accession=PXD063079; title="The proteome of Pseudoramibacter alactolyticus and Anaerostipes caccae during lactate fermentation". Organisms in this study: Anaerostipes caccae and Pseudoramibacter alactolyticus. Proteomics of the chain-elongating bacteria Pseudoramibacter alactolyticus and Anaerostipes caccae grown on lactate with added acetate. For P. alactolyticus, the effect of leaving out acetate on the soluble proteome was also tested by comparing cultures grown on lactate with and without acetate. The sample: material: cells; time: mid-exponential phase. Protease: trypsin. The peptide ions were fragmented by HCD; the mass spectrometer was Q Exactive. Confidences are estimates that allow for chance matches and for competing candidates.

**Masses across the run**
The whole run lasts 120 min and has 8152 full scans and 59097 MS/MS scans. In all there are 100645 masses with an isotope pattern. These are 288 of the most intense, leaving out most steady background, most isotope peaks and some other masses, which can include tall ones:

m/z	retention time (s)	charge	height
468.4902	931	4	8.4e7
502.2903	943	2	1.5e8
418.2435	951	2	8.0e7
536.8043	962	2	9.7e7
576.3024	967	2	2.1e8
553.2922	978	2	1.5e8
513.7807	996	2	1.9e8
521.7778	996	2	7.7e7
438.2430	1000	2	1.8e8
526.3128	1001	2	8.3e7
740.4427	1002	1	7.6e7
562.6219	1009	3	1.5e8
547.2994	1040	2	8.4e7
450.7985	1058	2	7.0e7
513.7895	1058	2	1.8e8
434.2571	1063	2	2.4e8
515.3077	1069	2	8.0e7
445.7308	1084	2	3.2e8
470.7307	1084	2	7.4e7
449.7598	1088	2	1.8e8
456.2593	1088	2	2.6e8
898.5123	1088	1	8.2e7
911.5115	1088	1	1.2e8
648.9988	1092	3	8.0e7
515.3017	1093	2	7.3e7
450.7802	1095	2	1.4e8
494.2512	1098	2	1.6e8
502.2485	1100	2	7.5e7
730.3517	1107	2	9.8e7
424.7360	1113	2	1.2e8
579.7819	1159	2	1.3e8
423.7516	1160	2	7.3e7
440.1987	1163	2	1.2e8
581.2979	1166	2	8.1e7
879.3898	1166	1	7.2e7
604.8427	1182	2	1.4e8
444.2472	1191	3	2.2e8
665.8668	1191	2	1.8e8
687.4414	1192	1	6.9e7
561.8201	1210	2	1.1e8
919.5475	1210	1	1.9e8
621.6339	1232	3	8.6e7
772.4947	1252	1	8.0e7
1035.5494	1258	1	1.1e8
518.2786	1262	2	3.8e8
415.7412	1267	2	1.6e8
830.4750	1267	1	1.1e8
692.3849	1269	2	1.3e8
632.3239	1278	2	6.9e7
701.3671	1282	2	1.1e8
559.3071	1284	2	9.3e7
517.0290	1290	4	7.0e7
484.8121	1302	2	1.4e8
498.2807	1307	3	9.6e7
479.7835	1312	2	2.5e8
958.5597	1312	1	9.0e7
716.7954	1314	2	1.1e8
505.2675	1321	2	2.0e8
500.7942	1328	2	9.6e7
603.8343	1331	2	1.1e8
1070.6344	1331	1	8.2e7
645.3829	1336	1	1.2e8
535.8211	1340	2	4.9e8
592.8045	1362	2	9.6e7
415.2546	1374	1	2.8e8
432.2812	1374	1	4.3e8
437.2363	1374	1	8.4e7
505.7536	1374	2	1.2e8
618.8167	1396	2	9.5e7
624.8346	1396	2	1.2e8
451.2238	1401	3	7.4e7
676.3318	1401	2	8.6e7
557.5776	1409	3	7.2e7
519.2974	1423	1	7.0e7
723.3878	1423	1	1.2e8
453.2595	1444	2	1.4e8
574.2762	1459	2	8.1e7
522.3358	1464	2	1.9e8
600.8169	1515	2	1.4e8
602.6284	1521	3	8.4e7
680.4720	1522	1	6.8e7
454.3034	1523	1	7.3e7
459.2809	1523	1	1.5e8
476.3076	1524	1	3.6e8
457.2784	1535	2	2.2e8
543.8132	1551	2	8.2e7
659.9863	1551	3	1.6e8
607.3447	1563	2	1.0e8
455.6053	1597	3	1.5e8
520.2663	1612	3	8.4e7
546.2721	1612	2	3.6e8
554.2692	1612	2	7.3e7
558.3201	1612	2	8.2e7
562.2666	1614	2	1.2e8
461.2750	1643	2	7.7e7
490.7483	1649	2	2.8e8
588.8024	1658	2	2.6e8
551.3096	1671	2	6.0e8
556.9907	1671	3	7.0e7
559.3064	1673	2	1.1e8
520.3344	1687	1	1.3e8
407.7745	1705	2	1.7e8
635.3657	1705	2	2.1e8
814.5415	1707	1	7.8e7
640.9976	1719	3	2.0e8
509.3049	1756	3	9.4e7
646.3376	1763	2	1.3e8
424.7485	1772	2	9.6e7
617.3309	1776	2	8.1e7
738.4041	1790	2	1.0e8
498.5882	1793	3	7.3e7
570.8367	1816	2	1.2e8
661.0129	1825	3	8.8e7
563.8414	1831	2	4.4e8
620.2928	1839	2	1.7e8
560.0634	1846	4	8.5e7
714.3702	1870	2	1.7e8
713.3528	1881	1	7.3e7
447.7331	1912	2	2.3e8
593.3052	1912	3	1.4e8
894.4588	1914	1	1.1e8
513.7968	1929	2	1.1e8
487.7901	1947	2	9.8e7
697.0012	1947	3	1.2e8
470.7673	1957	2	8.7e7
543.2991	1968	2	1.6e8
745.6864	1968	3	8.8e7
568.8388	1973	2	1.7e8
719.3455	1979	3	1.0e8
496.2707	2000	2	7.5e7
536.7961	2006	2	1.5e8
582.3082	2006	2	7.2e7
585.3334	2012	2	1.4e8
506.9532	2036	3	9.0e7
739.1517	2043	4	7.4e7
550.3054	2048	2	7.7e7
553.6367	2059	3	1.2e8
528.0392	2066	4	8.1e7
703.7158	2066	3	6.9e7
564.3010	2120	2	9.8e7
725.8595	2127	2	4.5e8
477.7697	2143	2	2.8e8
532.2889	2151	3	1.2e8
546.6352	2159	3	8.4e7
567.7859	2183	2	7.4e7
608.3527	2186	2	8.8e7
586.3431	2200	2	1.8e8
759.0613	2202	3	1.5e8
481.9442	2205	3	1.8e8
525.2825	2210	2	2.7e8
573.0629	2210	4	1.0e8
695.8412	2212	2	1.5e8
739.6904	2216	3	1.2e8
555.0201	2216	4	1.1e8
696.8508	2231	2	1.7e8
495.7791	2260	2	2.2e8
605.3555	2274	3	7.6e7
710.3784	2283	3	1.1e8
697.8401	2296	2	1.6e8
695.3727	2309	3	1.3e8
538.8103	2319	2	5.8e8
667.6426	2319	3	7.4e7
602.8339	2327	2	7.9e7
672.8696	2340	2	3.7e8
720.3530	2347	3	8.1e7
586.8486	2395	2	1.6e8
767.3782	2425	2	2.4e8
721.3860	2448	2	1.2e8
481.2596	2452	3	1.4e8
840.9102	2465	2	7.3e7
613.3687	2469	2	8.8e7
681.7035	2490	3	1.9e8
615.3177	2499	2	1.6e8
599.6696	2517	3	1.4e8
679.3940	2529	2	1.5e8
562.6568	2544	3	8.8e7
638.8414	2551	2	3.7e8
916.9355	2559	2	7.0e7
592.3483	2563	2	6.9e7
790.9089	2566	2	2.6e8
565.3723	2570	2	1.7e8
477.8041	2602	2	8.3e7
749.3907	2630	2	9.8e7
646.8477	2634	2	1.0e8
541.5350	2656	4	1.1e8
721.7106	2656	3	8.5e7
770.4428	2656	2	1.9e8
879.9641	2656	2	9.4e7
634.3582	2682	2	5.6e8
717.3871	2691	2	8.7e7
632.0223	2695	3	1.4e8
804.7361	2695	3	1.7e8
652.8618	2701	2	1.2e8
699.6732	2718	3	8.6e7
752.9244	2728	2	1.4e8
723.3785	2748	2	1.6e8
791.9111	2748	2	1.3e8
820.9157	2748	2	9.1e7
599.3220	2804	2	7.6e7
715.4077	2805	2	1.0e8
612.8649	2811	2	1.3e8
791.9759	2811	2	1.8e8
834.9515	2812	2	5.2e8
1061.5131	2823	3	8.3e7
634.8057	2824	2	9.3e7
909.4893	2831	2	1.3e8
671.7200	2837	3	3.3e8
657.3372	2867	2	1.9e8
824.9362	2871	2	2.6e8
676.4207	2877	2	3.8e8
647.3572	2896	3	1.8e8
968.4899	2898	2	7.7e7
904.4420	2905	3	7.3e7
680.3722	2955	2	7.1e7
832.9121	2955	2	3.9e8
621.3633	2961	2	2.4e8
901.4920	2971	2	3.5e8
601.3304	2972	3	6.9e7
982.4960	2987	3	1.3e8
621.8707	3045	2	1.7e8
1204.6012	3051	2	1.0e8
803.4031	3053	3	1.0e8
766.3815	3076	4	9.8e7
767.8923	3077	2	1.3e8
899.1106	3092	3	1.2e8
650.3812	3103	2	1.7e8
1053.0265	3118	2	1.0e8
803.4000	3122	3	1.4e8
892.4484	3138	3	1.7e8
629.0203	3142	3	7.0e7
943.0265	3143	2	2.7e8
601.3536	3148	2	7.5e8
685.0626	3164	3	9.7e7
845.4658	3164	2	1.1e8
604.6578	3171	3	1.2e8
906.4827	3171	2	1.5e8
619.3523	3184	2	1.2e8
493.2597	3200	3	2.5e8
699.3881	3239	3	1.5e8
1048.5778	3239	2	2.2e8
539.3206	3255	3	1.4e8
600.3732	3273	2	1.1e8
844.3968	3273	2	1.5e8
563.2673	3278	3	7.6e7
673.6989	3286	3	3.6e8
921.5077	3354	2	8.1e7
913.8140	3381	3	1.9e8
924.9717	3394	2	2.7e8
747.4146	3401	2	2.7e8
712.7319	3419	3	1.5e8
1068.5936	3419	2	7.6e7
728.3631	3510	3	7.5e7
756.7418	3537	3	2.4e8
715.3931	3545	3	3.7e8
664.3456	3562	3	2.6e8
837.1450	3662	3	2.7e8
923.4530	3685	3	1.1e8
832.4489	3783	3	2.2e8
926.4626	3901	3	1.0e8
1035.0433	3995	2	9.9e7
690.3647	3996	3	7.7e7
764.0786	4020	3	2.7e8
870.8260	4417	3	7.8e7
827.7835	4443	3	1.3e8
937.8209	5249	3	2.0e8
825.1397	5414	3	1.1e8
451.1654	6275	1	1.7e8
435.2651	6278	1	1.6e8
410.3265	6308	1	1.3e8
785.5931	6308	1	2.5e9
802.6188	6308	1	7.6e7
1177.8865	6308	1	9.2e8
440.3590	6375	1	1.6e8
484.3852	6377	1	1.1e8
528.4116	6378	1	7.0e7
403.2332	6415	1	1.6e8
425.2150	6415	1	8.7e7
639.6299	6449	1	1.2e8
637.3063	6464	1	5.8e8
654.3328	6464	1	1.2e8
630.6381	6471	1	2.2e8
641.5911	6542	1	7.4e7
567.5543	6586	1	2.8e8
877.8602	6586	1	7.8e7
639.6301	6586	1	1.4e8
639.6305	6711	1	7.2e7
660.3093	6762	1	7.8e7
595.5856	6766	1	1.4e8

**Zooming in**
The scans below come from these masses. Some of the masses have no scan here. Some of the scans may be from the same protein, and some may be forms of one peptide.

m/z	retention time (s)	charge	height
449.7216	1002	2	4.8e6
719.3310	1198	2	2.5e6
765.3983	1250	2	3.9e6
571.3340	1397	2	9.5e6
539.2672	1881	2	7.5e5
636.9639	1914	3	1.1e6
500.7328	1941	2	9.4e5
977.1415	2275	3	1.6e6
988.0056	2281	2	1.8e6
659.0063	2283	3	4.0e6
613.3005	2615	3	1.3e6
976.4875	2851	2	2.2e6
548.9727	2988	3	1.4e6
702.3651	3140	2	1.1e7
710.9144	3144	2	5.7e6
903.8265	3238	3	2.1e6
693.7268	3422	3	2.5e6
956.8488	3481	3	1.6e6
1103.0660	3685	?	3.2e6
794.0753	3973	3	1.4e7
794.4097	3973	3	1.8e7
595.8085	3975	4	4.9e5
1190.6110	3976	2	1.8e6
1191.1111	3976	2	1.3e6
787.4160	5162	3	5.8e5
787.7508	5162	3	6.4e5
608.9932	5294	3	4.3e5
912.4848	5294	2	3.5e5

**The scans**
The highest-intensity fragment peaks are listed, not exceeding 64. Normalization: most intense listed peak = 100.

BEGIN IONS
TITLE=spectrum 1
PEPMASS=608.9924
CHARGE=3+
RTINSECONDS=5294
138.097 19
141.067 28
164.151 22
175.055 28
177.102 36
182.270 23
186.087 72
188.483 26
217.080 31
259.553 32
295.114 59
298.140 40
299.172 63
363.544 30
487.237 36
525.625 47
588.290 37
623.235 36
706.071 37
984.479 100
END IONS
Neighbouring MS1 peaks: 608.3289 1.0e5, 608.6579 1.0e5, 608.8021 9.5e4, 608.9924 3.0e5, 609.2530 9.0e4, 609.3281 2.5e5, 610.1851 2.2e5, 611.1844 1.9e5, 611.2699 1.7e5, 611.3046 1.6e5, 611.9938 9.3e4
Call: ANIVSEILSTMQNLYK at M+1
Chance of being right: 0.60
Also possible: something else (0.40)
From: RelA/SpoT domain protein (ANACAC_01887, B0ME92, Anaerostipes caccae), if the peptide is right
Fragment matches: 984.479 (y8), 186.087 (b2), 299.172 (b3), 487.237 (internal MQNL)

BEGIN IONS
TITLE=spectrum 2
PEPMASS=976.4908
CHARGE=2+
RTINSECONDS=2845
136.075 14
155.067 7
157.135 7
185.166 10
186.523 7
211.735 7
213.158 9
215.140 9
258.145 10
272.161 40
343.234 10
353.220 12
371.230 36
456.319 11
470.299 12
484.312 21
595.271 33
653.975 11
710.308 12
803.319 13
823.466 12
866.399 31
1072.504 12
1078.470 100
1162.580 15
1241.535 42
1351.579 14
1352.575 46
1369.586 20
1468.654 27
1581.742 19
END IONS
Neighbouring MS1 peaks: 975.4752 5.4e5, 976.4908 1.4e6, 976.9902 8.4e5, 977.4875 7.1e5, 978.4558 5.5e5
Call: TGIVLVQYPDGVDFGDEK
Chance of being right: 0.99
From: Mannitol-specific phosphotransferase enzyme IIA component (mtlA, B0MBD8, Anaerostipes caccae)
Fragment matches: 595.271 (y5), 710.308 (y6), 866.399 (y8), 1078.470 (y10), 1241.535 (y11), 1369.586 (y12), 1468.654 (y13), 1581.742 (y14), 272.161 (b3), 371.230 (b4), 484.312 (b5), 258.145 (y2-18), 1351.579 (y12-18), 1352.575 (y12-17), 353.220 (b4-18), 343.234 (a4), 456.319 (a5), 185.166 (internal IV-28), 213.158 (internal IV), 136.075 (imm. Y)

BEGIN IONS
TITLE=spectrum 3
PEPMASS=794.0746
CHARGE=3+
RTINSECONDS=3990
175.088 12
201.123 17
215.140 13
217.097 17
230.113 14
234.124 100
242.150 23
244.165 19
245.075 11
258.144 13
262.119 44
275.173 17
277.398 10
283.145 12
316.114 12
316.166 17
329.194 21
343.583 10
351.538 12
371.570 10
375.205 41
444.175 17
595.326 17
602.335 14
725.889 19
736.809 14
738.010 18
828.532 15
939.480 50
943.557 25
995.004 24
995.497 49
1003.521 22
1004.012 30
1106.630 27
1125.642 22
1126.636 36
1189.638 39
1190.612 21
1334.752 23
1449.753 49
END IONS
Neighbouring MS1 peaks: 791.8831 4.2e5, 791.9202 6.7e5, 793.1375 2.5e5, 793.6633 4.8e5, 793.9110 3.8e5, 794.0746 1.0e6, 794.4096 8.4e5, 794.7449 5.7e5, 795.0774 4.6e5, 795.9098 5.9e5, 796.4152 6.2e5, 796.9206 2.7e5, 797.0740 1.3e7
Call: NFLQDEAIDDLYDKLAQLQK
Chance of being right: 0.90
From: Mannitol-specific phosphotransferase enzyme IIA component (mtlA, B0MBD8, Anaerostipes caccae)
Fragment matches: 275.173 (y2), 828.532 (y7), 943.557 (y8), 1106.630 (y9), 1334.752 (y11), 1449.753 (y12), 939.480 (y16^2), 1003.521 (y17^2), 262.119 (b2), 375.205 (b3), 258.144 (y2-17), 995.004 (y17-17^2), 234.124 (a2), 1190.612 (p^2), 242.150 (internal LQ), 316.114 (internal DEA), 444.175 (internal QDEA)

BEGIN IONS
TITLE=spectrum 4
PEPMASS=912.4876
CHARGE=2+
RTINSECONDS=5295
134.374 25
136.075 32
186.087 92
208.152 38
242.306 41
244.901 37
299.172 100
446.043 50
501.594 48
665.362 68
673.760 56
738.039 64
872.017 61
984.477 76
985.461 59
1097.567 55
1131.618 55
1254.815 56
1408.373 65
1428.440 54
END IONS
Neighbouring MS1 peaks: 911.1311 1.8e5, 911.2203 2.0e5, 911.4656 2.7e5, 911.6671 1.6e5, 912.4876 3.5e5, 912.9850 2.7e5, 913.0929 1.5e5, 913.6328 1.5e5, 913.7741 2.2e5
Call: ANIVSEILSTMQNLYK
Chance of being right: 0.90
From: RelA/SpoT domain protein (ANACAC_01887, B0ME92, Anaerostipes caccae)
Fragment matches: 665.362 (y5), 984.477 (y8), 1097.567 (y9), 186.087 (b2), 299.172 (b3), 136.075 (imm. Y)

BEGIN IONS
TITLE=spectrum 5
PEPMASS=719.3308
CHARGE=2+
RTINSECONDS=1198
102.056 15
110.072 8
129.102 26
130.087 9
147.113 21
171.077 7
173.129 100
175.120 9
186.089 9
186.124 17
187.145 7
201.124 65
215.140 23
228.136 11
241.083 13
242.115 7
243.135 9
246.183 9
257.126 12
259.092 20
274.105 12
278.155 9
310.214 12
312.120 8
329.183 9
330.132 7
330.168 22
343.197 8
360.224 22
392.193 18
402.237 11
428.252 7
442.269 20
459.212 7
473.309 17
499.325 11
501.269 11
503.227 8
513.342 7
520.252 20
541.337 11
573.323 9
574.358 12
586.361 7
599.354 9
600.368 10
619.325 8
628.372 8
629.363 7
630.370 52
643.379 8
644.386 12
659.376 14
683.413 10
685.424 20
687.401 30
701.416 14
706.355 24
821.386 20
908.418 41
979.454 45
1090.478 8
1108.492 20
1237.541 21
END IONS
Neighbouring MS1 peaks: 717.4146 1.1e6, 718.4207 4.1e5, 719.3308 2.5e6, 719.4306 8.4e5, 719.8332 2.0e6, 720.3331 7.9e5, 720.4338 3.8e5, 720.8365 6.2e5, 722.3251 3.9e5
Call: SLEEASDSVQNMK
Chance of being right: 0.99
From: Mannitol-specific phosphotransferase enzyme IIA component (mtlA, B0MBD8, Anaerostipes caccae)
Fragment matches: 147.113 (y1), 278.155 (y2), 392.193 (y3), 520.252 (y4), 619.325 (y5), 706.355 (y6), 821.386 (y7), 908.418 (y8), 979.454 (y9), 1108.492 (y10), 1237.541 (y11), 201.124 (b2), 330.168 (b3), 459.212 (b4), 129.102 (y1-18), 130.087 (y1-17), 503.227 (y4-17), 1090.478 (y10-18), 173.129 (a2), 215.140 (internal LE-28), 228.136 (internal VQ), 241.083 (internal EE-18), 243.135 (internal LE), 259.092 (internal EE), 274.105 (internal ASD), 312.120 (internal EEA-18), 330.132 (internal EEA), 102.056 (imm. E)

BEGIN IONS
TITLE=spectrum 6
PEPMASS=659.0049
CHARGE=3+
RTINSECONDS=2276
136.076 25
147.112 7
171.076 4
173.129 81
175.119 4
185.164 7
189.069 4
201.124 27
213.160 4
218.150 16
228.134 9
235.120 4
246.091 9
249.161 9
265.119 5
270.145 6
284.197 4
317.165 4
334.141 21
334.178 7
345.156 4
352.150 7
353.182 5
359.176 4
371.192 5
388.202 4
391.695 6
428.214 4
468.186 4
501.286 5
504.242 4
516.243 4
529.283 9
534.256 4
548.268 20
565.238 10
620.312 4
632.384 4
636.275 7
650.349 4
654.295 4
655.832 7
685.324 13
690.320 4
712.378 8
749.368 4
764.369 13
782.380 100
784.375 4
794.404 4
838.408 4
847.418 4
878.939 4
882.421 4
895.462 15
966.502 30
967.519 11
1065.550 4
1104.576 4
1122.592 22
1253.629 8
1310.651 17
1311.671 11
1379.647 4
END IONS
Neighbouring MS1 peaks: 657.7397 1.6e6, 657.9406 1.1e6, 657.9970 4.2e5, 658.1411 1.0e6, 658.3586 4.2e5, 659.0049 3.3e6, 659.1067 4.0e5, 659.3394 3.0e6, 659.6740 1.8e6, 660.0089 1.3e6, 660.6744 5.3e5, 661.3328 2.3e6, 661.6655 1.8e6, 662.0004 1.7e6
Call: TVSTYLGMGVAIPHGTGDAK
Chance of being right: 0.99
From: Mannitol-specific phosphotransferase enzyme IIA component (mtlA, B0MBD8, Anaerostipes caccae)
Fragment matches: 147.112 (y1), 218.150 (y2), 548.268 (y6), 685.324 (y7), 782.380 (y8), 391.695 (y8^2), 895.462 (y9), 966.502 (y10), 1122.592 (y12), 1253.629 (y13), 1310.651 (y14), 655.832 (y14^2), 712.378 (y15^2), 201.124 (b2), 764.369 (y8-18), 1104.576 (y12-18), 878.939 (y18-18^2), 270.145 (b3-18), 371.192 (b4-18), 534.256 (b5-18), 173.129 (a2), 189.069 (internal GM), 228.134 (internal GVA), 235.120 (internal PH), 246.091 (internal GMG), 265.119 (internal TY), 284.197 (internal VAI), 334.141 (internal STY-18), 334.178 (internal YLG), 352.150 (internal STY), 359.176 (internal LGMG), 565.238 (internal PHGTGD), 136.076 (imm. Y)

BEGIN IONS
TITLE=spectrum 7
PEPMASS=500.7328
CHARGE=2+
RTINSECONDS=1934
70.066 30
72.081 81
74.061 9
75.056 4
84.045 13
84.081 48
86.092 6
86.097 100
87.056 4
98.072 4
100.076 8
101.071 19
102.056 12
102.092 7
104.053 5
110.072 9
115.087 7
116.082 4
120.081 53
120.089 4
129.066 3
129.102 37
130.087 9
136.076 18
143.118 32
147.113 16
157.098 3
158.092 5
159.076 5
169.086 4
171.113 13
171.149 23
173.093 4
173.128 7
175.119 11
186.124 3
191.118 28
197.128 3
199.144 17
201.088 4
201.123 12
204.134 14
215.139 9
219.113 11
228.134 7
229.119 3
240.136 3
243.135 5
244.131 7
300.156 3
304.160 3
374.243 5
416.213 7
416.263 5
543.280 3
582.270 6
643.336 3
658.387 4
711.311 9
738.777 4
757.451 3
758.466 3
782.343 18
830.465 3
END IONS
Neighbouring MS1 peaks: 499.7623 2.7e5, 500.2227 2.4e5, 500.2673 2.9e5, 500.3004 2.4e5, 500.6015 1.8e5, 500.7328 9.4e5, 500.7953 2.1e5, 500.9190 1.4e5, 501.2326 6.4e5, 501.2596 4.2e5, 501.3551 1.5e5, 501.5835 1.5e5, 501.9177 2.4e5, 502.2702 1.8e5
Call: AFAEMFER
Chance of being right: 0.99
From: 3-dehydroquinate dehydratase (aroQ, B0MDU5, Anaerostipes caccae)
Fragment matches: 175.119 (y1), 304.160 (y2), 582.270 (y4), 711.311 (y5), 782.343 (y6), 219.113 (b2), 158.092 (y1-17), 191.118 (a2), 84.045 (imm. E-18), 102.056 (imm. E), 104.053 (imm. M), 120.081 (imm. F)

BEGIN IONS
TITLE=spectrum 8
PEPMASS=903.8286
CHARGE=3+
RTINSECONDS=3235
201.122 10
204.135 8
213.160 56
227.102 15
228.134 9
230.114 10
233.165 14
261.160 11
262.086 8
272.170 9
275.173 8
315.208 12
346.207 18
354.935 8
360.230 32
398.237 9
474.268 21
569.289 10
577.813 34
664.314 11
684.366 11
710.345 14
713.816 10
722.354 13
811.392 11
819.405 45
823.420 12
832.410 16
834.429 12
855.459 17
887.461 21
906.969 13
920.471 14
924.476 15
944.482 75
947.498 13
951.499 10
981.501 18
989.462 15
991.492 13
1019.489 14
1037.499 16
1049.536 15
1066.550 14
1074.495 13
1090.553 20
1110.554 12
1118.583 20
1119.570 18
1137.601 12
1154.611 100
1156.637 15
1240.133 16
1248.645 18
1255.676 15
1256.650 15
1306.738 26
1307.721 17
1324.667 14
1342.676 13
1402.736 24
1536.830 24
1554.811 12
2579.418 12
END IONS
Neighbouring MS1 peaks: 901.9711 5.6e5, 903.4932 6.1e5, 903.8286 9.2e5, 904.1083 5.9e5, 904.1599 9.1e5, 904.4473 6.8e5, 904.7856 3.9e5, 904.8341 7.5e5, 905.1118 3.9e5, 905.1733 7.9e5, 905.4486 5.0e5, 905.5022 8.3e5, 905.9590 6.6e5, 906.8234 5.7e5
Call: VLFLNNAINHGIFTPIGGEQVQAAGK at M+1
Chance of being right: 0.99
From: Mannitol-specific phosphotransferase enzyme IIA component (mtlA, B0MBD8, Anaerostipes caccae)
Fragment matches: 204.135 (y2), 275.173 (y3), 346.207 (y4), 474.268 (y5), 887.461 (y9), 944.482 (y10), 1154.611 (y12), 577.813 (y12^2), 1255.676 (y13), 1402.736 (y14), 855.459 (y17^2), 1118.583 (y22^2), 1248.645 (y24^2), 213.160 (b2), 360.230 (b3), 1306.738 (b12), 1137.601 (y12-17), 1554.811 (y16-18), 1240.133 (y24-17^2), 684.366 (b6-17), 1536.830 (b14-18), 228.134 (internal LN), 233.165 (internal LF-28), 261.160 (internal LF)

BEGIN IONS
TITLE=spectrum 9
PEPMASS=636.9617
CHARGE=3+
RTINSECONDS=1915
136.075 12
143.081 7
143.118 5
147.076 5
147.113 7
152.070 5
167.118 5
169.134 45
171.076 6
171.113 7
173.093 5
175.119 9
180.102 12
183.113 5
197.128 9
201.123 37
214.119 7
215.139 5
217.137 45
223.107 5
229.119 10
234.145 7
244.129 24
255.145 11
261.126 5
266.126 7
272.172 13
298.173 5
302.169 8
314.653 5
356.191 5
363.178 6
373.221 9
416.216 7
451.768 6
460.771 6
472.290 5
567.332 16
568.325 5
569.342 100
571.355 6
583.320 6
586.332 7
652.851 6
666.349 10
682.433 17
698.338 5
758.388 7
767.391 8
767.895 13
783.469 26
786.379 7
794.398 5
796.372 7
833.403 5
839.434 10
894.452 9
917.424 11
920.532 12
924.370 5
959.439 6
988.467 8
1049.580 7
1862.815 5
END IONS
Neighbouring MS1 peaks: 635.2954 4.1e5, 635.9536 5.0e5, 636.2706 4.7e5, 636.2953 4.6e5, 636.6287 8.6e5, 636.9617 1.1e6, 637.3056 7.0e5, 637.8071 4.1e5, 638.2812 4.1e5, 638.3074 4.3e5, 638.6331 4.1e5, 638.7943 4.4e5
Call: none found

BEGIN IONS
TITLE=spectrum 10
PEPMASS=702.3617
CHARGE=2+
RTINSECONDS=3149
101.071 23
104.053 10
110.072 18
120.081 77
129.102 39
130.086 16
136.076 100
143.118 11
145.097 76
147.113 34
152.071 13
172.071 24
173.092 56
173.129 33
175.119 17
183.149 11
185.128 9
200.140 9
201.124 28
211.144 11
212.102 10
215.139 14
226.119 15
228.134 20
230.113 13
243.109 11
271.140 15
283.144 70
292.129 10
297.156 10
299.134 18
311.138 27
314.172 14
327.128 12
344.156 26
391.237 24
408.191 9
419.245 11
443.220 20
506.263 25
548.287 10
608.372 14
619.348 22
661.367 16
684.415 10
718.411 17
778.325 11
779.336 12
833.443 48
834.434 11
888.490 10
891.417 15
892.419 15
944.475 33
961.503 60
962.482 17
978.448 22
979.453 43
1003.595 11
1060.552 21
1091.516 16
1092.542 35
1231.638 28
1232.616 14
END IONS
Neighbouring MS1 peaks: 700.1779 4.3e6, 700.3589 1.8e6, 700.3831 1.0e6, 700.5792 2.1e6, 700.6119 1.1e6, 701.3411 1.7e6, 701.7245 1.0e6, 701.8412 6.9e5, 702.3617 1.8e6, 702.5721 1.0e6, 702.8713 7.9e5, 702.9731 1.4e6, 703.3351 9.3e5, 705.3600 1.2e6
Call: TAGNVQDVLDMLK
Chance of being right: 0.90
From: Mannitol-specific phosphotransferase enzyme IIA component (mtlA, B0MBD8, Anaerostipes caccae)
Fragment matches: 147.113 (y1), 391.237 (y3), 506.263 (y4), 619.348 (y5), 718.411 (y6), 833.443 (y7), 961.503 (y8), 1231.638 (y11), 173.092 (b2), 230.113 (b3), 344.156 (b4), 443.220 (b5), 129.102 (y1-18), 130.086 (y1-17), 944.475 (y8-17), 212.102 (b3-18), 327.128 (b4-17), 145.097 (a2), 243.109 (internal AGN), 271.140 (internal GNV), 101.071 (imm. Q), 104.053 (imm. M)

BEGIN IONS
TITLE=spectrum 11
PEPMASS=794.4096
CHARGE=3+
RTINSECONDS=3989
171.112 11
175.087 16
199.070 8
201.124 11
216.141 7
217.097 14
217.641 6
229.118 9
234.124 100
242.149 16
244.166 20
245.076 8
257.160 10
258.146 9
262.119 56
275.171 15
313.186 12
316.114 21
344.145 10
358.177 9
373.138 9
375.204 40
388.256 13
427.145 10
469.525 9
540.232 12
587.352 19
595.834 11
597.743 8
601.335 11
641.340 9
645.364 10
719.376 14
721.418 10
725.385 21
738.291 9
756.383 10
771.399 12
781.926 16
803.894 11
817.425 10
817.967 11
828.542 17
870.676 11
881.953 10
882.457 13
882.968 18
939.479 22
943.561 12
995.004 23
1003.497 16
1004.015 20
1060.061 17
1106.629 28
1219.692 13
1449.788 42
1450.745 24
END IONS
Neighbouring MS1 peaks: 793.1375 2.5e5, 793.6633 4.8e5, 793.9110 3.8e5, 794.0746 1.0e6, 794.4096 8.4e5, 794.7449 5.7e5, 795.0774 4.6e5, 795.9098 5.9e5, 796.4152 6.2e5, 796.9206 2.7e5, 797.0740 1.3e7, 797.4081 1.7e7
Call: NFLQDEAIDDLYDKLAQLQK at M+1
Chance of being right: 0.99
From: Mannitol-specific phosphotransferase enzyme IIA component (mtlA, B0MBD8, Anaerostipes caccae)
Fragment matches: 275.171 (y2), 388.256 (y3), 587.352 (y5), 828.542 (y7), 943.561 (y8), 1106.629 (y9), 1219.692 (y10), 725.385 (y12^2), 781.926 (y13^2), 939.479 (y16^2), 1003.497 (y17^2), 1060.061 (y18^2), 262.119 (b2), 375.204 (b3), 257.160 (y2-18), 258.146 (y2-17), 995.004 (y17-17^2), 358.177 (b3-17), 234.124 (a2), 201.124 (internal ID-28), 229.118 (internal ID), 242.149 (internal LQ), 245.076 (internal DE), 313.186 (internal LAQ), 316.114 (internal DEA), 344.145 (internal IDD), 373.138 (internal QDE)

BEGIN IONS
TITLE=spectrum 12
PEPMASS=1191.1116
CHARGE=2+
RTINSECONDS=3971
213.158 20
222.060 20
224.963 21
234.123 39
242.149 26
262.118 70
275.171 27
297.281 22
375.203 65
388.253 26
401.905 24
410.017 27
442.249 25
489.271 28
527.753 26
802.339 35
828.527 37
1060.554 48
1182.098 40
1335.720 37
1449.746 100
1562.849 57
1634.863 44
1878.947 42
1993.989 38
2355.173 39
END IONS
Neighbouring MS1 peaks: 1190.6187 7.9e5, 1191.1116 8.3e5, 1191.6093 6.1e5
Call: NFLQDEAIDDLYDKLAQLQK at M+1
Chance of being right: 0.90
From: Mannitol-specific phosphotransferase enzyme IIA component (mtlA, B0MBD8, Anaerostipes caccae)
Fragment matches: 275.171 (y2), 388.253 (y3), 828.527 (y7), 1449.746 (y12), 1562.849 (y13), 262.118 (b2), 375.203 (b3), 234.123 (a2), 1182.098 (p-17^2), 242.149 (internal LQ)

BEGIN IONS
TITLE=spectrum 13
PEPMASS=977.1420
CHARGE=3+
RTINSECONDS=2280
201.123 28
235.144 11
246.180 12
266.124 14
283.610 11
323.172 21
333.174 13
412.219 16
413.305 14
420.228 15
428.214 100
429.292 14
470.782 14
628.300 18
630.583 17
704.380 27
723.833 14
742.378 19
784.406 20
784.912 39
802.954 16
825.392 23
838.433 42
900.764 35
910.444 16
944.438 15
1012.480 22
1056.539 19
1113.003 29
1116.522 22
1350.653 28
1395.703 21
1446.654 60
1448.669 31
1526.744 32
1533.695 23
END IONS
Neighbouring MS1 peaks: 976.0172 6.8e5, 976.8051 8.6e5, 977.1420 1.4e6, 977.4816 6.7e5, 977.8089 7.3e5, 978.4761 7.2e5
Call: DLPAKDAVQEAEKSPSEDEANPMVMVK at M+1
Chance of being right: 0.60
Also possible: something else (0.40)
From: Mannitol-specific phosphotransferase enzyme IIA component (mtlA, B0MBD8, Anaerostipes caccae), if the peptide is right
Fragment matches: 246.180 (y2), 704.380 (y6), 1446.654 (y13), 723.833 (y13^2), 1533.695 (y14), 1350.653 (y25^2), 900.764 (y25^3), 1395.703 (b13), 1113.003 (b21^2), 825.392 (b16-17^2), 201.123 (a2), 412.219 (internal PAKD), 428.214 (internal AVQE)

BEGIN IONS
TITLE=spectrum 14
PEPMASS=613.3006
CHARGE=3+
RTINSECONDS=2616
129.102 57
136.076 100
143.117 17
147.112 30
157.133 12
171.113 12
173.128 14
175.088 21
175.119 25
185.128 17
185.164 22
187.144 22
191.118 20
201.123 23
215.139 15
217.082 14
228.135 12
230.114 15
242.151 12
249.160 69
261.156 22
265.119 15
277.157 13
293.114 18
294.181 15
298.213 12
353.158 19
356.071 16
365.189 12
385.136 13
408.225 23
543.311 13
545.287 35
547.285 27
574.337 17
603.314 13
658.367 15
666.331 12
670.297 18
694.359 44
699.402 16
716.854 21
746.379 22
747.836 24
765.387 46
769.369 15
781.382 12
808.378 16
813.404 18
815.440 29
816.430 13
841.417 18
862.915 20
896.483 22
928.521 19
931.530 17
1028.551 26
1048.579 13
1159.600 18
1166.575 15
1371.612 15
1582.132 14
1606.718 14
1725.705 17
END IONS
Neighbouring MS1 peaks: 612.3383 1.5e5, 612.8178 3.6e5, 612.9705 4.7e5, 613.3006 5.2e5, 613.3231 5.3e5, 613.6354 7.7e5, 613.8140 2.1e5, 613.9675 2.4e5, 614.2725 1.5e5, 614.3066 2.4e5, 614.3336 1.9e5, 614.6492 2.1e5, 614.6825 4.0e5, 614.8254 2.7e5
Call: IYETGDMEQLIHFNK
Chance of being right: 0.99
From: RelA/SpoT domain protein (ANACAC_01887, B0ME92, Anaerostipes caccae)
Fragment matches: 147.112 (y1), 261.156 (y2), 408.225 (y3), 545.287 (y4), 658.367 (y5), 1028.551 (y8), 1159.600 (y9), 666.331 (y11^2), 716.854 (y12^2), 781.382 (y13^2), 862.915 (y14^2), 277.157 (b2), 129.102 (y1-18), 249.160 (a2), 136.076 (imm. Y)

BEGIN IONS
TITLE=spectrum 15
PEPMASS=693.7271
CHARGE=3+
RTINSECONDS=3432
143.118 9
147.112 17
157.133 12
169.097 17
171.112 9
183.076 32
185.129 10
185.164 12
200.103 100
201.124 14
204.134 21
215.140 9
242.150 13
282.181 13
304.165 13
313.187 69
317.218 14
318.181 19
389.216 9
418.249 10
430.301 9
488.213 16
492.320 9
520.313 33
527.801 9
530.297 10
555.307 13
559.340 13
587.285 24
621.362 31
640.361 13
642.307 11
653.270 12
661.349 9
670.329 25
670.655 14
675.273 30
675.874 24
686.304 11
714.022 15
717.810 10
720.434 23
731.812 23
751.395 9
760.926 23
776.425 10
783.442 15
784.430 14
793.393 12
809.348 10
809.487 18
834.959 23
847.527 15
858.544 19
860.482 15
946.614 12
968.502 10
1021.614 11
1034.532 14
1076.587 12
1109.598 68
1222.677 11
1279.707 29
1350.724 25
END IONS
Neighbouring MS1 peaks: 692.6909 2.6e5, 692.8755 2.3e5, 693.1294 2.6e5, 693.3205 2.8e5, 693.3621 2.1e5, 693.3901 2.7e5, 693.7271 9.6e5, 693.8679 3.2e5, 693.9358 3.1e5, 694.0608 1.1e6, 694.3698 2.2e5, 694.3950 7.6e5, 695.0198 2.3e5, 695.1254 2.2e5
Call: AQLVFGIAGIGNEHLELLGK
Chance of being right: 0.99
From: Mannitol-specific phosphotransferase enzyme IIA component (mtlA, B0MBD8, Anaerostipes caccae)
Fragment matches: 147.112 (y1), 204.134 (y2), 317.218 (y3), 430.301 (y4), 559.340 (y5), 809.487 (y7), 1109.598 (y10), 555.307 (y10^2), 1222.677 (y11), 1279.707 (y12), 640.361 (y12^2), 1350.724 (y13), 675.874 (y13^2), 200.103 (b2), 313.187 (b3), 760.926 (b15^2), 183.076 (b2-17), 783.442 (b8-17), 143.118 (internal GI-28), 157.133 (internal IA-28), 171.112 (internal GI), 185.129 (internal IA), 242.150 (internal QL), 304.165 (internal VFG), 318.181 (internal FGI), 389.216 (internal FGIA)

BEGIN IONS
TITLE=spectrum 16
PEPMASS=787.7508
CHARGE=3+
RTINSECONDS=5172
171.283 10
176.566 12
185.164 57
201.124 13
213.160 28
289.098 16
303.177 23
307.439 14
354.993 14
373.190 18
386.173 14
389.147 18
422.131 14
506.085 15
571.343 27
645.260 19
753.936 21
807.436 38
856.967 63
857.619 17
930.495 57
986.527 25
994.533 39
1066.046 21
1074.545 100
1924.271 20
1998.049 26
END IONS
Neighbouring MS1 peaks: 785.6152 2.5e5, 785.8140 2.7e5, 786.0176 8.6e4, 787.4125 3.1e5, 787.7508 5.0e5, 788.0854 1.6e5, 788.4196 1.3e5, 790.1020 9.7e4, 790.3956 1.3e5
Call: VIC(cam)QFVEDIDRVVEIIEQR at M+1
Chance of being right: 0.90
From: RelA/SpoT domain protein (ANACAC_01887, B0ME92, Anaerostipes caccae)
Fragment matches: 303.177 (y2), 571.343 (y9^2), 807.436 (y13^2), 856.967 (y14^2), 930.495 (y15^2), 994.533 (y16^2), 1074.545 (y17^2), 213.160 (b2), 373.190 (b3), 1066.046 (y17-17^2), 185.164 (a2), 289.098 (internal C(cam)Q)

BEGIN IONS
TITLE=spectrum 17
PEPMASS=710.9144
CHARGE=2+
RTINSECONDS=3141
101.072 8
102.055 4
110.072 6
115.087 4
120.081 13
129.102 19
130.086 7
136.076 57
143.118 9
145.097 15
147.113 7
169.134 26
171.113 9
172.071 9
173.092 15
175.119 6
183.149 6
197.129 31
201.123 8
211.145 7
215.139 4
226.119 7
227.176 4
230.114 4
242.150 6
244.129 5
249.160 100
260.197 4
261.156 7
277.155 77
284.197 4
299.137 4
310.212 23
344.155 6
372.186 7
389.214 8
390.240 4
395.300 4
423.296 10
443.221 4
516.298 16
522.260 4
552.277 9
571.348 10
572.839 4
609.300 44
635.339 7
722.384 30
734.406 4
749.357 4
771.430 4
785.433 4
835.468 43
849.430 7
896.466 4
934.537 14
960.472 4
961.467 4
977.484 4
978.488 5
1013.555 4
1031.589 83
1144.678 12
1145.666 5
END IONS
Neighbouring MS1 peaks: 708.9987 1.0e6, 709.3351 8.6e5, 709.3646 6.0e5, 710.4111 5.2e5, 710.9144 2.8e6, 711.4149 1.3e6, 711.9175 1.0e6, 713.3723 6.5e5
Call: YILPVLIGYQGGK
Chance of being right: 0.99
From: Mannitol-specific phosphotransferase enzyme IIA component (mtlA, B0MBD8, Anaerostipes caccae)
Fragment matches: 147.113 (y1), 261.156 (y3), 389.214 (y4), 552.277 (y5), 609.300 (y6), 722.384 (y7), 835.468 (y8), 934.537 (y9), 1031.589 (y10), 516.298 (y10^2), 1144.678 (y11), 572.839 (y11^2), 277.155 (b2), 390.240 (b3), 129.102 (y1-18), 130.086 (y1-17), 244.129 (y3-17), 372.186 (y4-17), 249.160 (a2), 143.118 (internal IG-28), 169.134 (internal PV-28), 171.113 (internal IG), 183.149 (internal LP-28), 197.129 (internal PV), 211.145 (internal LP), 227.176 (internal IL), 284.197 (internal LIG), 310.212 (internal LPV), 423.296 (internal ILPV), 101.072 (imm. Q), 136.076 (imm. Y)

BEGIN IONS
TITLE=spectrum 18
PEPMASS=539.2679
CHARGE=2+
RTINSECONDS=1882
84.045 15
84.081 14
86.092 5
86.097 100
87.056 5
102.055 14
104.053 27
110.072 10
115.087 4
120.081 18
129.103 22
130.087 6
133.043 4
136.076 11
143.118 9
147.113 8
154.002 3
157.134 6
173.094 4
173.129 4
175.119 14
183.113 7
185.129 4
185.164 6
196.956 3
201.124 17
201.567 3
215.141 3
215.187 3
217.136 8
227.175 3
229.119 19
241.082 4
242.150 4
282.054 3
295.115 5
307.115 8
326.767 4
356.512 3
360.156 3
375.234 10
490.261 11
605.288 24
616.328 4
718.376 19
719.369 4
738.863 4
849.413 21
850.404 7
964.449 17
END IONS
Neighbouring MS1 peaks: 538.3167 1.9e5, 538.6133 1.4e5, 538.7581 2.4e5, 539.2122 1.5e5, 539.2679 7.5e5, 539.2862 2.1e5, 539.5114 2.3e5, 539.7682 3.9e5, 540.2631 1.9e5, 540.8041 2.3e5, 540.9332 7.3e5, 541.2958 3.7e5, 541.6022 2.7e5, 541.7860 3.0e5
Call: LDMLDDSIR
Chance of being right: 0.99
From: L-lactate dehydrogenase (ldh, B0MJF7, Anaerostipes caccae)
Fragment matches: 175.119 (y1), 375.234 (y3), 490.261 (y4), 605.288 (y5), 718.376 (y6), 849.413 (y7), 964.449 (y8), 229.119 (b2), 360.156 (b3), 201.124 (a2), 86.097 (imm. L/I), 104.053 (imm. M)

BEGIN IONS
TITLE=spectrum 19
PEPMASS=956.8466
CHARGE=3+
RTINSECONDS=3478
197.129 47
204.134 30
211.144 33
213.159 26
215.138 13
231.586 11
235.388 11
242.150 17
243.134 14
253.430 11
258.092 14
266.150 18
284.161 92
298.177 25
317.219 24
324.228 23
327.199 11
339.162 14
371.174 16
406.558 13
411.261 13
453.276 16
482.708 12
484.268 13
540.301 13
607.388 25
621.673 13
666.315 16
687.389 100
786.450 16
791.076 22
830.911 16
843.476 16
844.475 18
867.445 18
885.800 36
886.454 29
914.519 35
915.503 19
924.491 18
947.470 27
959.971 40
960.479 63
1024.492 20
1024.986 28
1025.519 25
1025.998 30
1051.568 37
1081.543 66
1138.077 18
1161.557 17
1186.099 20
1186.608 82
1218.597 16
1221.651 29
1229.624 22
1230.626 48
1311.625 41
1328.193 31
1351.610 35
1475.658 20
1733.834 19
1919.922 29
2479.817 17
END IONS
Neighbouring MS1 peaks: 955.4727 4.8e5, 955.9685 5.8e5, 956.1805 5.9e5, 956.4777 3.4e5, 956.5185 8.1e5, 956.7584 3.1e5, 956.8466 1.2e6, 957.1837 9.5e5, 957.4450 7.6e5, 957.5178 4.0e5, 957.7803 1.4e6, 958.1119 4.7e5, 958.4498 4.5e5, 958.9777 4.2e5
Call: VLPVSPLLEGEYGQ(deam)YGIHAGVPC(cam)IIGK at M+1
Chance of being right: 0.85
Also possible: VLPVSPLLEGEYGQYGIHAGVPC(cam)IIGK at M+2 (0.05)
From: L-lactate dehydrogenase (ldh, B0MJF7, Anaerostipes caccae)
Fragment matches for the leading candidate: 204.134 (y2), 317.219 (y3), 687.389 (y6), 786.450 (y7), 843.476 (y8), 914.519 (y9), 1051.568 (y10), 1733.834 (y16), 867.445 (y16^2), 1919.922 (y18), 960.479 (y18^2), 1024.986 (y19^2), 1081.543 (y20^2), 1138.077 (y21^2), 1186.608 (y22^2), 1328.193 (y25^2), 213.159 (b2), 266.150 (internal PVS-18), 284.161 (internal PVS), 298.177 (internal SPL), 324.228 (internal PLL), 371.174 (internal PC(cam)I), 411.261 (internal SPLL), 844.475 (y8 isotope)

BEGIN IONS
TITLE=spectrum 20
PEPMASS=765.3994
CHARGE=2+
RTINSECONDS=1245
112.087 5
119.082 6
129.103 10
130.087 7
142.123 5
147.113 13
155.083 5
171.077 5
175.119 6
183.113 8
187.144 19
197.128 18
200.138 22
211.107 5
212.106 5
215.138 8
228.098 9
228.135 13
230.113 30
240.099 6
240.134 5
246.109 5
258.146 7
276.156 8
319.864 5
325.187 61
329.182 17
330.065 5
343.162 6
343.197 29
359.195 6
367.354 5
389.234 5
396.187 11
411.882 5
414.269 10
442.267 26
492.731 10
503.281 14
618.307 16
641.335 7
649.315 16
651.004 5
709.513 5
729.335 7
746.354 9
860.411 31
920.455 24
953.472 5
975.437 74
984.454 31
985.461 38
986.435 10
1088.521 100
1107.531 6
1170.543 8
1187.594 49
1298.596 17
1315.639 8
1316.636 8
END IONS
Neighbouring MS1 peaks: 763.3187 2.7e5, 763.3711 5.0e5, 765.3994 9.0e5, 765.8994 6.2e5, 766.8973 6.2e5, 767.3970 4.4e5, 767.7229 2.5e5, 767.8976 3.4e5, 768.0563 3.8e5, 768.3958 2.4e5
Call: ITQVIDNQDNLEK
Chance of being right: 0.99
From: Mannitol-specific phosphotransferase enzyme IIA component (mtlA, B0MBD8, Anaerostipes caccae)
Fragment matches: 147.113 (y1), 276.156 (y2), 389.234 (y3), 503.281 (y4), 618.307 (y5), 746.354 (y6), 860.411 (y7), 975.437 (y8), 1088.521 (y9), 1187.594 (y10), 1315.639 (y11), 215.138 (b2), 343.197 (b3), 442.267 (b4), 129.103 (y1-18), 130.087 (y1-17), 258.146 (y2-18), 729.335 (y6-17), 1170.543 (y10-17), 649.315 (y11-18^2), 197.128 (b2-18), 325.187 (b3-18), 187.144 (a2), 414.269 (a4), 200.138 (internal QV-28), 228.135 (internal QV), 230.113 (internal TQ), 329.182 (internal TQV), 343.162 (internal IDN), 1316.636 (y11 isotope)

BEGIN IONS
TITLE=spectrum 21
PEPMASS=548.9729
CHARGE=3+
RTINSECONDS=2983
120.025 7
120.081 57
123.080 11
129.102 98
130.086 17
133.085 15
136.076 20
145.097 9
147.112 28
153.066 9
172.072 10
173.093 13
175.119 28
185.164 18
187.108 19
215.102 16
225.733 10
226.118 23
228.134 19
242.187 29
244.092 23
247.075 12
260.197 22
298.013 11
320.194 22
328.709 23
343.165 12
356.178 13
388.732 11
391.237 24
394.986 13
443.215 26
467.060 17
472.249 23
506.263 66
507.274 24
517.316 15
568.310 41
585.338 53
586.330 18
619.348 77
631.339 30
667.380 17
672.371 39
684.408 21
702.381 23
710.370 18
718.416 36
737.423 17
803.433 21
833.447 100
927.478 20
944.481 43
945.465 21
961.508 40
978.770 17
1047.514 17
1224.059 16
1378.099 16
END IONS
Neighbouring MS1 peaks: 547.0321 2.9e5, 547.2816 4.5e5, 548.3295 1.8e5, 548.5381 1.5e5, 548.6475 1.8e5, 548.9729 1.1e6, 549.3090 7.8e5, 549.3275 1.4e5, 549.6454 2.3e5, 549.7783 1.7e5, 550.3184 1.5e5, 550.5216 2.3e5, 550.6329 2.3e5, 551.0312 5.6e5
Against scan 10, this peptide measures about 241.19 Da heavier. The peaks in common include that scan's y1, y3, y4, y5, y6, y7 and y8. Shifted by that mass: scan 10's b4 to 585.338 (b6 here), b5 to 684.408 (b7 here).
Call: LKTAGNVQDVLDMLK
Chance of being right: 0.99
From: Mannitol-specific phosphotransferase enzyme IIA component (mtlA, B0MBD8, Anaerostipes caccae)
Fragment matches: 147.112 (y1), 260.197 (y2), 391.237 (y3), 506.263 (y4), 619.348 (y5), 718.416 (y6), 833.447 (y7), 961.508 (y8), 242.187 (b2), 585.338 (b6), 684.408 (b7), 927.478 (b9), 129.102 (y1-18), 130.086 (y1-17), 944.481 (y8-17), 472.249 (y8-18^2), 568.310 (b6-17), 667.380 (b7-17), 145.097 (internal TA-28), 172.072 (internal GN), 173.093 (internal TA), 187.108 (internal DV-28), 215.102 (internal DV), 228.134 (internal VQ), 244.092 (internal QD), 247.075 (internal DM), 443.215 (internal DVLD)

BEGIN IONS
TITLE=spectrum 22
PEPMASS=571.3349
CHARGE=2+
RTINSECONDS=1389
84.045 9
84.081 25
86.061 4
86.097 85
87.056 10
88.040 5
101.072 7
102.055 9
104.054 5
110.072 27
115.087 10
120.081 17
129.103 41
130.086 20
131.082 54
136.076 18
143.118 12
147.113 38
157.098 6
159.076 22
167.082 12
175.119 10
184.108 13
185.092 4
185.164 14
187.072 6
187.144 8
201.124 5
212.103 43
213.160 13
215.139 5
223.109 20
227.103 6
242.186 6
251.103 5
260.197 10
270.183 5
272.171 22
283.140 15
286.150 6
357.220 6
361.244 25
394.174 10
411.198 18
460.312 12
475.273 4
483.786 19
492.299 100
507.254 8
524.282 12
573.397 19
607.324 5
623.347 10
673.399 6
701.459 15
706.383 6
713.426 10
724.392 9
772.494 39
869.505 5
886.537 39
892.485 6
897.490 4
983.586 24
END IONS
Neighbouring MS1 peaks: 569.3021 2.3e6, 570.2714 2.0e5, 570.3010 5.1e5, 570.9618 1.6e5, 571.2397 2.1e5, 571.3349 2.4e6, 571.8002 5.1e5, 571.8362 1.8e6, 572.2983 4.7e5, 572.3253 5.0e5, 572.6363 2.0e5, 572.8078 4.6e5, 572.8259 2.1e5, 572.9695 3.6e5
Call: SAPNAQLVTIK
Chance of being right: 0.99
From: Mannitol-specific phosphotransferase enzyme IIA component (mtlA, B0MBD8, Anaerostipes caccae)
Fragment matches: 147.113 (y1), 260.197 (y2), 361.244 (y3), 460.312 (y4), 573.397 (y5), 701.459 (y6), 772.494 (y7), 886.537 (y8), 983.586 (y9), 492.299 (y9^2), 159.076 (b2), 129.103 (y1-18), 130.086 (y1-17), 242.186 (y2-18), 869.505 (y8-17), 483.786 (y9-17^2), 131.082 (a2), 184.108 (internal PN-28), 185.164 (internal LV-28), 187.144 (internal TI-28), 201.124 (internal VT), 212.103 (internal PN), 213.160 (internal LV), 215.139 (internal TI), 283.140 (internal APN), 411.198 (internal PNAQ), 524.282 (internal PNAQL), 623.347 (internal PNAQLV), 84.045 (imm. Q-17), 84.081 (imm. K-17), 86.097 (imm. L/I), 87.056 (imm. N), 101.072 (imm. Q)

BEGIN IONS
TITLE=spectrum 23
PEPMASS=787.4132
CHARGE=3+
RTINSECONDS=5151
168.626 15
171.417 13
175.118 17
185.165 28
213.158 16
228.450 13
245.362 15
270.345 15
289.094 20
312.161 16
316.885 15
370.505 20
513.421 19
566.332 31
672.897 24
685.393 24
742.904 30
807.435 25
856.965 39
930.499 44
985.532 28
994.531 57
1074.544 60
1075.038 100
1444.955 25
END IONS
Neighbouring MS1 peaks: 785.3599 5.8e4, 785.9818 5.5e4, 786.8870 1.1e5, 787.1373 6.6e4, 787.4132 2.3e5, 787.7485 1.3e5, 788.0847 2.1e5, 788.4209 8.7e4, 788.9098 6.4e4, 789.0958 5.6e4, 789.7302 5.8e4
Call: VIC(cam)QFVEDIDRVVEIIEQR
Chance of being right: 0.90
From: RelA/SpoT domain protein (ANACAC_01887, B0ME92, Anaerostipes caccae)
Fragment matches: 175.118 (y1), 685.393 (y11^2), 742.904 (y12^2), 807.435 (y13^2), 856.965 (y14^2), 930.499 (y15^2), 994.531 (y16^2), 1074.544 (y17^2), 213.158 (b2), 985.532 (y16-18^2), 185.165 (a2), 1075.038 (y17^2 isotope)

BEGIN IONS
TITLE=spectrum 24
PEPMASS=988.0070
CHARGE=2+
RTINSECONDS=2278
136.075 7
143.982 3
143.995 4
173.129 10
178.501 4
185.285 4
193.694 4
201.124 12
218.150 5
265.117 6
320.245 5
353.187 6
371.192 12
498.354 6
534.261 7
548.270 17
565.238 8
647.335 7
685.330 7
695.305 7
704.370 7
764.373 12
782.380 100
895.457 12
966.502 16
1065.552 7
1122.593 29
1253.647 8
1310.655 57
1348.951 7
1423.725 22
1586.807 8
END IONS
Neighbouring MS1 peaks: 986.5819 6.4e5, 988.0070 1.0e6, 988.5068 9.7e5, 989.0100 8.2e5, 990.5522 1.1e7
The same neutral mass as scan 6, at another charge and at about the same time. Recurring here: that scan's y6, y7, y8, y9, y10, y12, y13 and y14.
Call: TVSTYLGMGVAIPHGTGDAK
Chance of being right: 0.99
From: Mannitol-specific phosphotransferase enzyme IIA component (mtlA, B0MBD8, Anaerostipes caccae)
Fragment matches: 218.150 (y2), 548.270 (y6), 685.330 (y7), 782.380 (y8), 895.457 (y9), 966.502 (y10), 1122.593 (y12), 1253.647 (y13), 1310.655 (y14), 1423.725 (y15), 1586.807 (y16), 201.124 (b2), 764.373 (y8-18), 371.192 (b4-18), 534.261 (b5-18), 647.335 (b6-18), 704.370 (b7-18), 173.129 (a2), 265.117 (internal TY), 565.238 (internal PHGTGD), 136.075 (imm. Y)

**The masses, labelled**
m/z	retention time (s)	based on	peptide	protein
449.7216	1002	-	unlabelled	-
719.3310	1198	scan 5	SLEEASDSVQNMK	mtlA
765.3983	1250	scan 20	ITQVIDNQDNLEK	mtlA
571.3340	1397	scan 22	SAPNAQLVTIK	mtlA
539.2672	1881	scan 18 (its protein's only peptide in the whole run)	LDMLDDSIR	ldh (rests on one peptide)
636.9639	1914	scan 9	unlabelled	-
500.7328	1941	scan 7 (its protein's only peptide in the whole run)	AFAEMFER	aroQ (rests on one peptide)
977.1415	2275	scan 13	DLPAKDAVQEAEKSPSEDEANPMVMVK at M+1 (uncertain)	mtlA, if the peptide is right
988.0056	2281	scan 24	TVSTYLGMGVAIPHGTGDAK	mtlA
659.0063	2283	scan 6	TVSTYLGMGVAIPHGTGDAK	mtlA
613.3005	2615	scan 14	IYETGDMEQLIHFNK	RelA/SpoT domain protein (B0ME92)
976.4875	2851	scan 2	TGIVLVQYPDGVDFGDEK	mtlA
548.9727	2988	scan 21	LKTAGNVQDVLDMLK	mtlA
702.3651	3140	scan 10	TAGNVQDVLDMLK	mtlA
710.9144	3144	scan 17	YILPVLIGYQGGK	mtlA
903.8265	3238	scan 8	VLFLNNAINHGIFTPIGGEQVQAAGK at M+1	mtlA
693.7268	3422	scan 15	AQLVFGIAGIGNEHLELLGK	mtlA
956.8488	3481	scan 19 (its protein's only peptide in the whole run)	VLPVSPLLEGEYGQ(deam)YGIHAGVPC(cam)IIGK at M+1	ldh (rests on one peptide)
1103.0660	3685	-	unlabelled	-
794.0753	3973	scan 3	NFLQDEAIDDLYDKLAQLQK	mtlA
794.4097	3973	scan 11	NFLQDEAIDDLYDKLAQLQK at M+1	mtlA
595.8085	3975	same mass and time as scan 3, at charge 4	NFLQDEAIDDLYDKLAQLQK	mtlA
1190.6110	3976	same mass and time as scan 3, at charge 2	NFLQDEAIDDLYDKLAQLQK	mtlA
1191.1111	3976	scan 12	NFLQDEAIDDLYDKLAQLQK at M+1	mtlA
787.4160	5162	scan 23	VIC(cam)QFVEDIDRVVEIIEQR	RelA/SpoT domain protein (B0ME92)
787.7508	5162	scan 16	VIC(cam)QFVEDIDRVVEIIEQR at M+1	RelA/SpoT domain protein (B0ME92)
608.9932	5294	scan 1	ANIVSEILSTMQNLYK at M+1 (uncertain)	RelA/SpoT domain protein (B0ME92), if the peptide is right
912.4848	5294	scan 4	ANIVSEILSTMQNLYK	RelA/SpoT domain protein (B0ME92)

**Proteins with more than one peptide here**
- Scans 2, 3, 5, 6, 8, 10, 11, 12, 15, 17, 20, 21, 22 and 24: 11 peptides of Mannitol-specific phosphotransferase enzyme IIA component (mtlA, B0MBD8, Anaerostipes caccae). These scans cover residues 54-66, 182-207, 338-350, 425-455, 527-546 and 552-617 of its 617 residues. Scan 13 may belong here too.
- Scans 4, 14, 16 and 23: 3 peptides of RelA/SpoT domain protein (ANACAC_01887, B0ME92, Anaerostipes caccae). These scans cover residues 79-97, 206-221 and 238-252 of its 267 residues. Scan 1 may belong here too.
- Scans 18 and 19: 2 peptides of L-lactate dehydrogenase (ldh, B0MJF7, Anaerostipes caccae). These scans cover residues 92-100 and 255-281 of its 315 residues.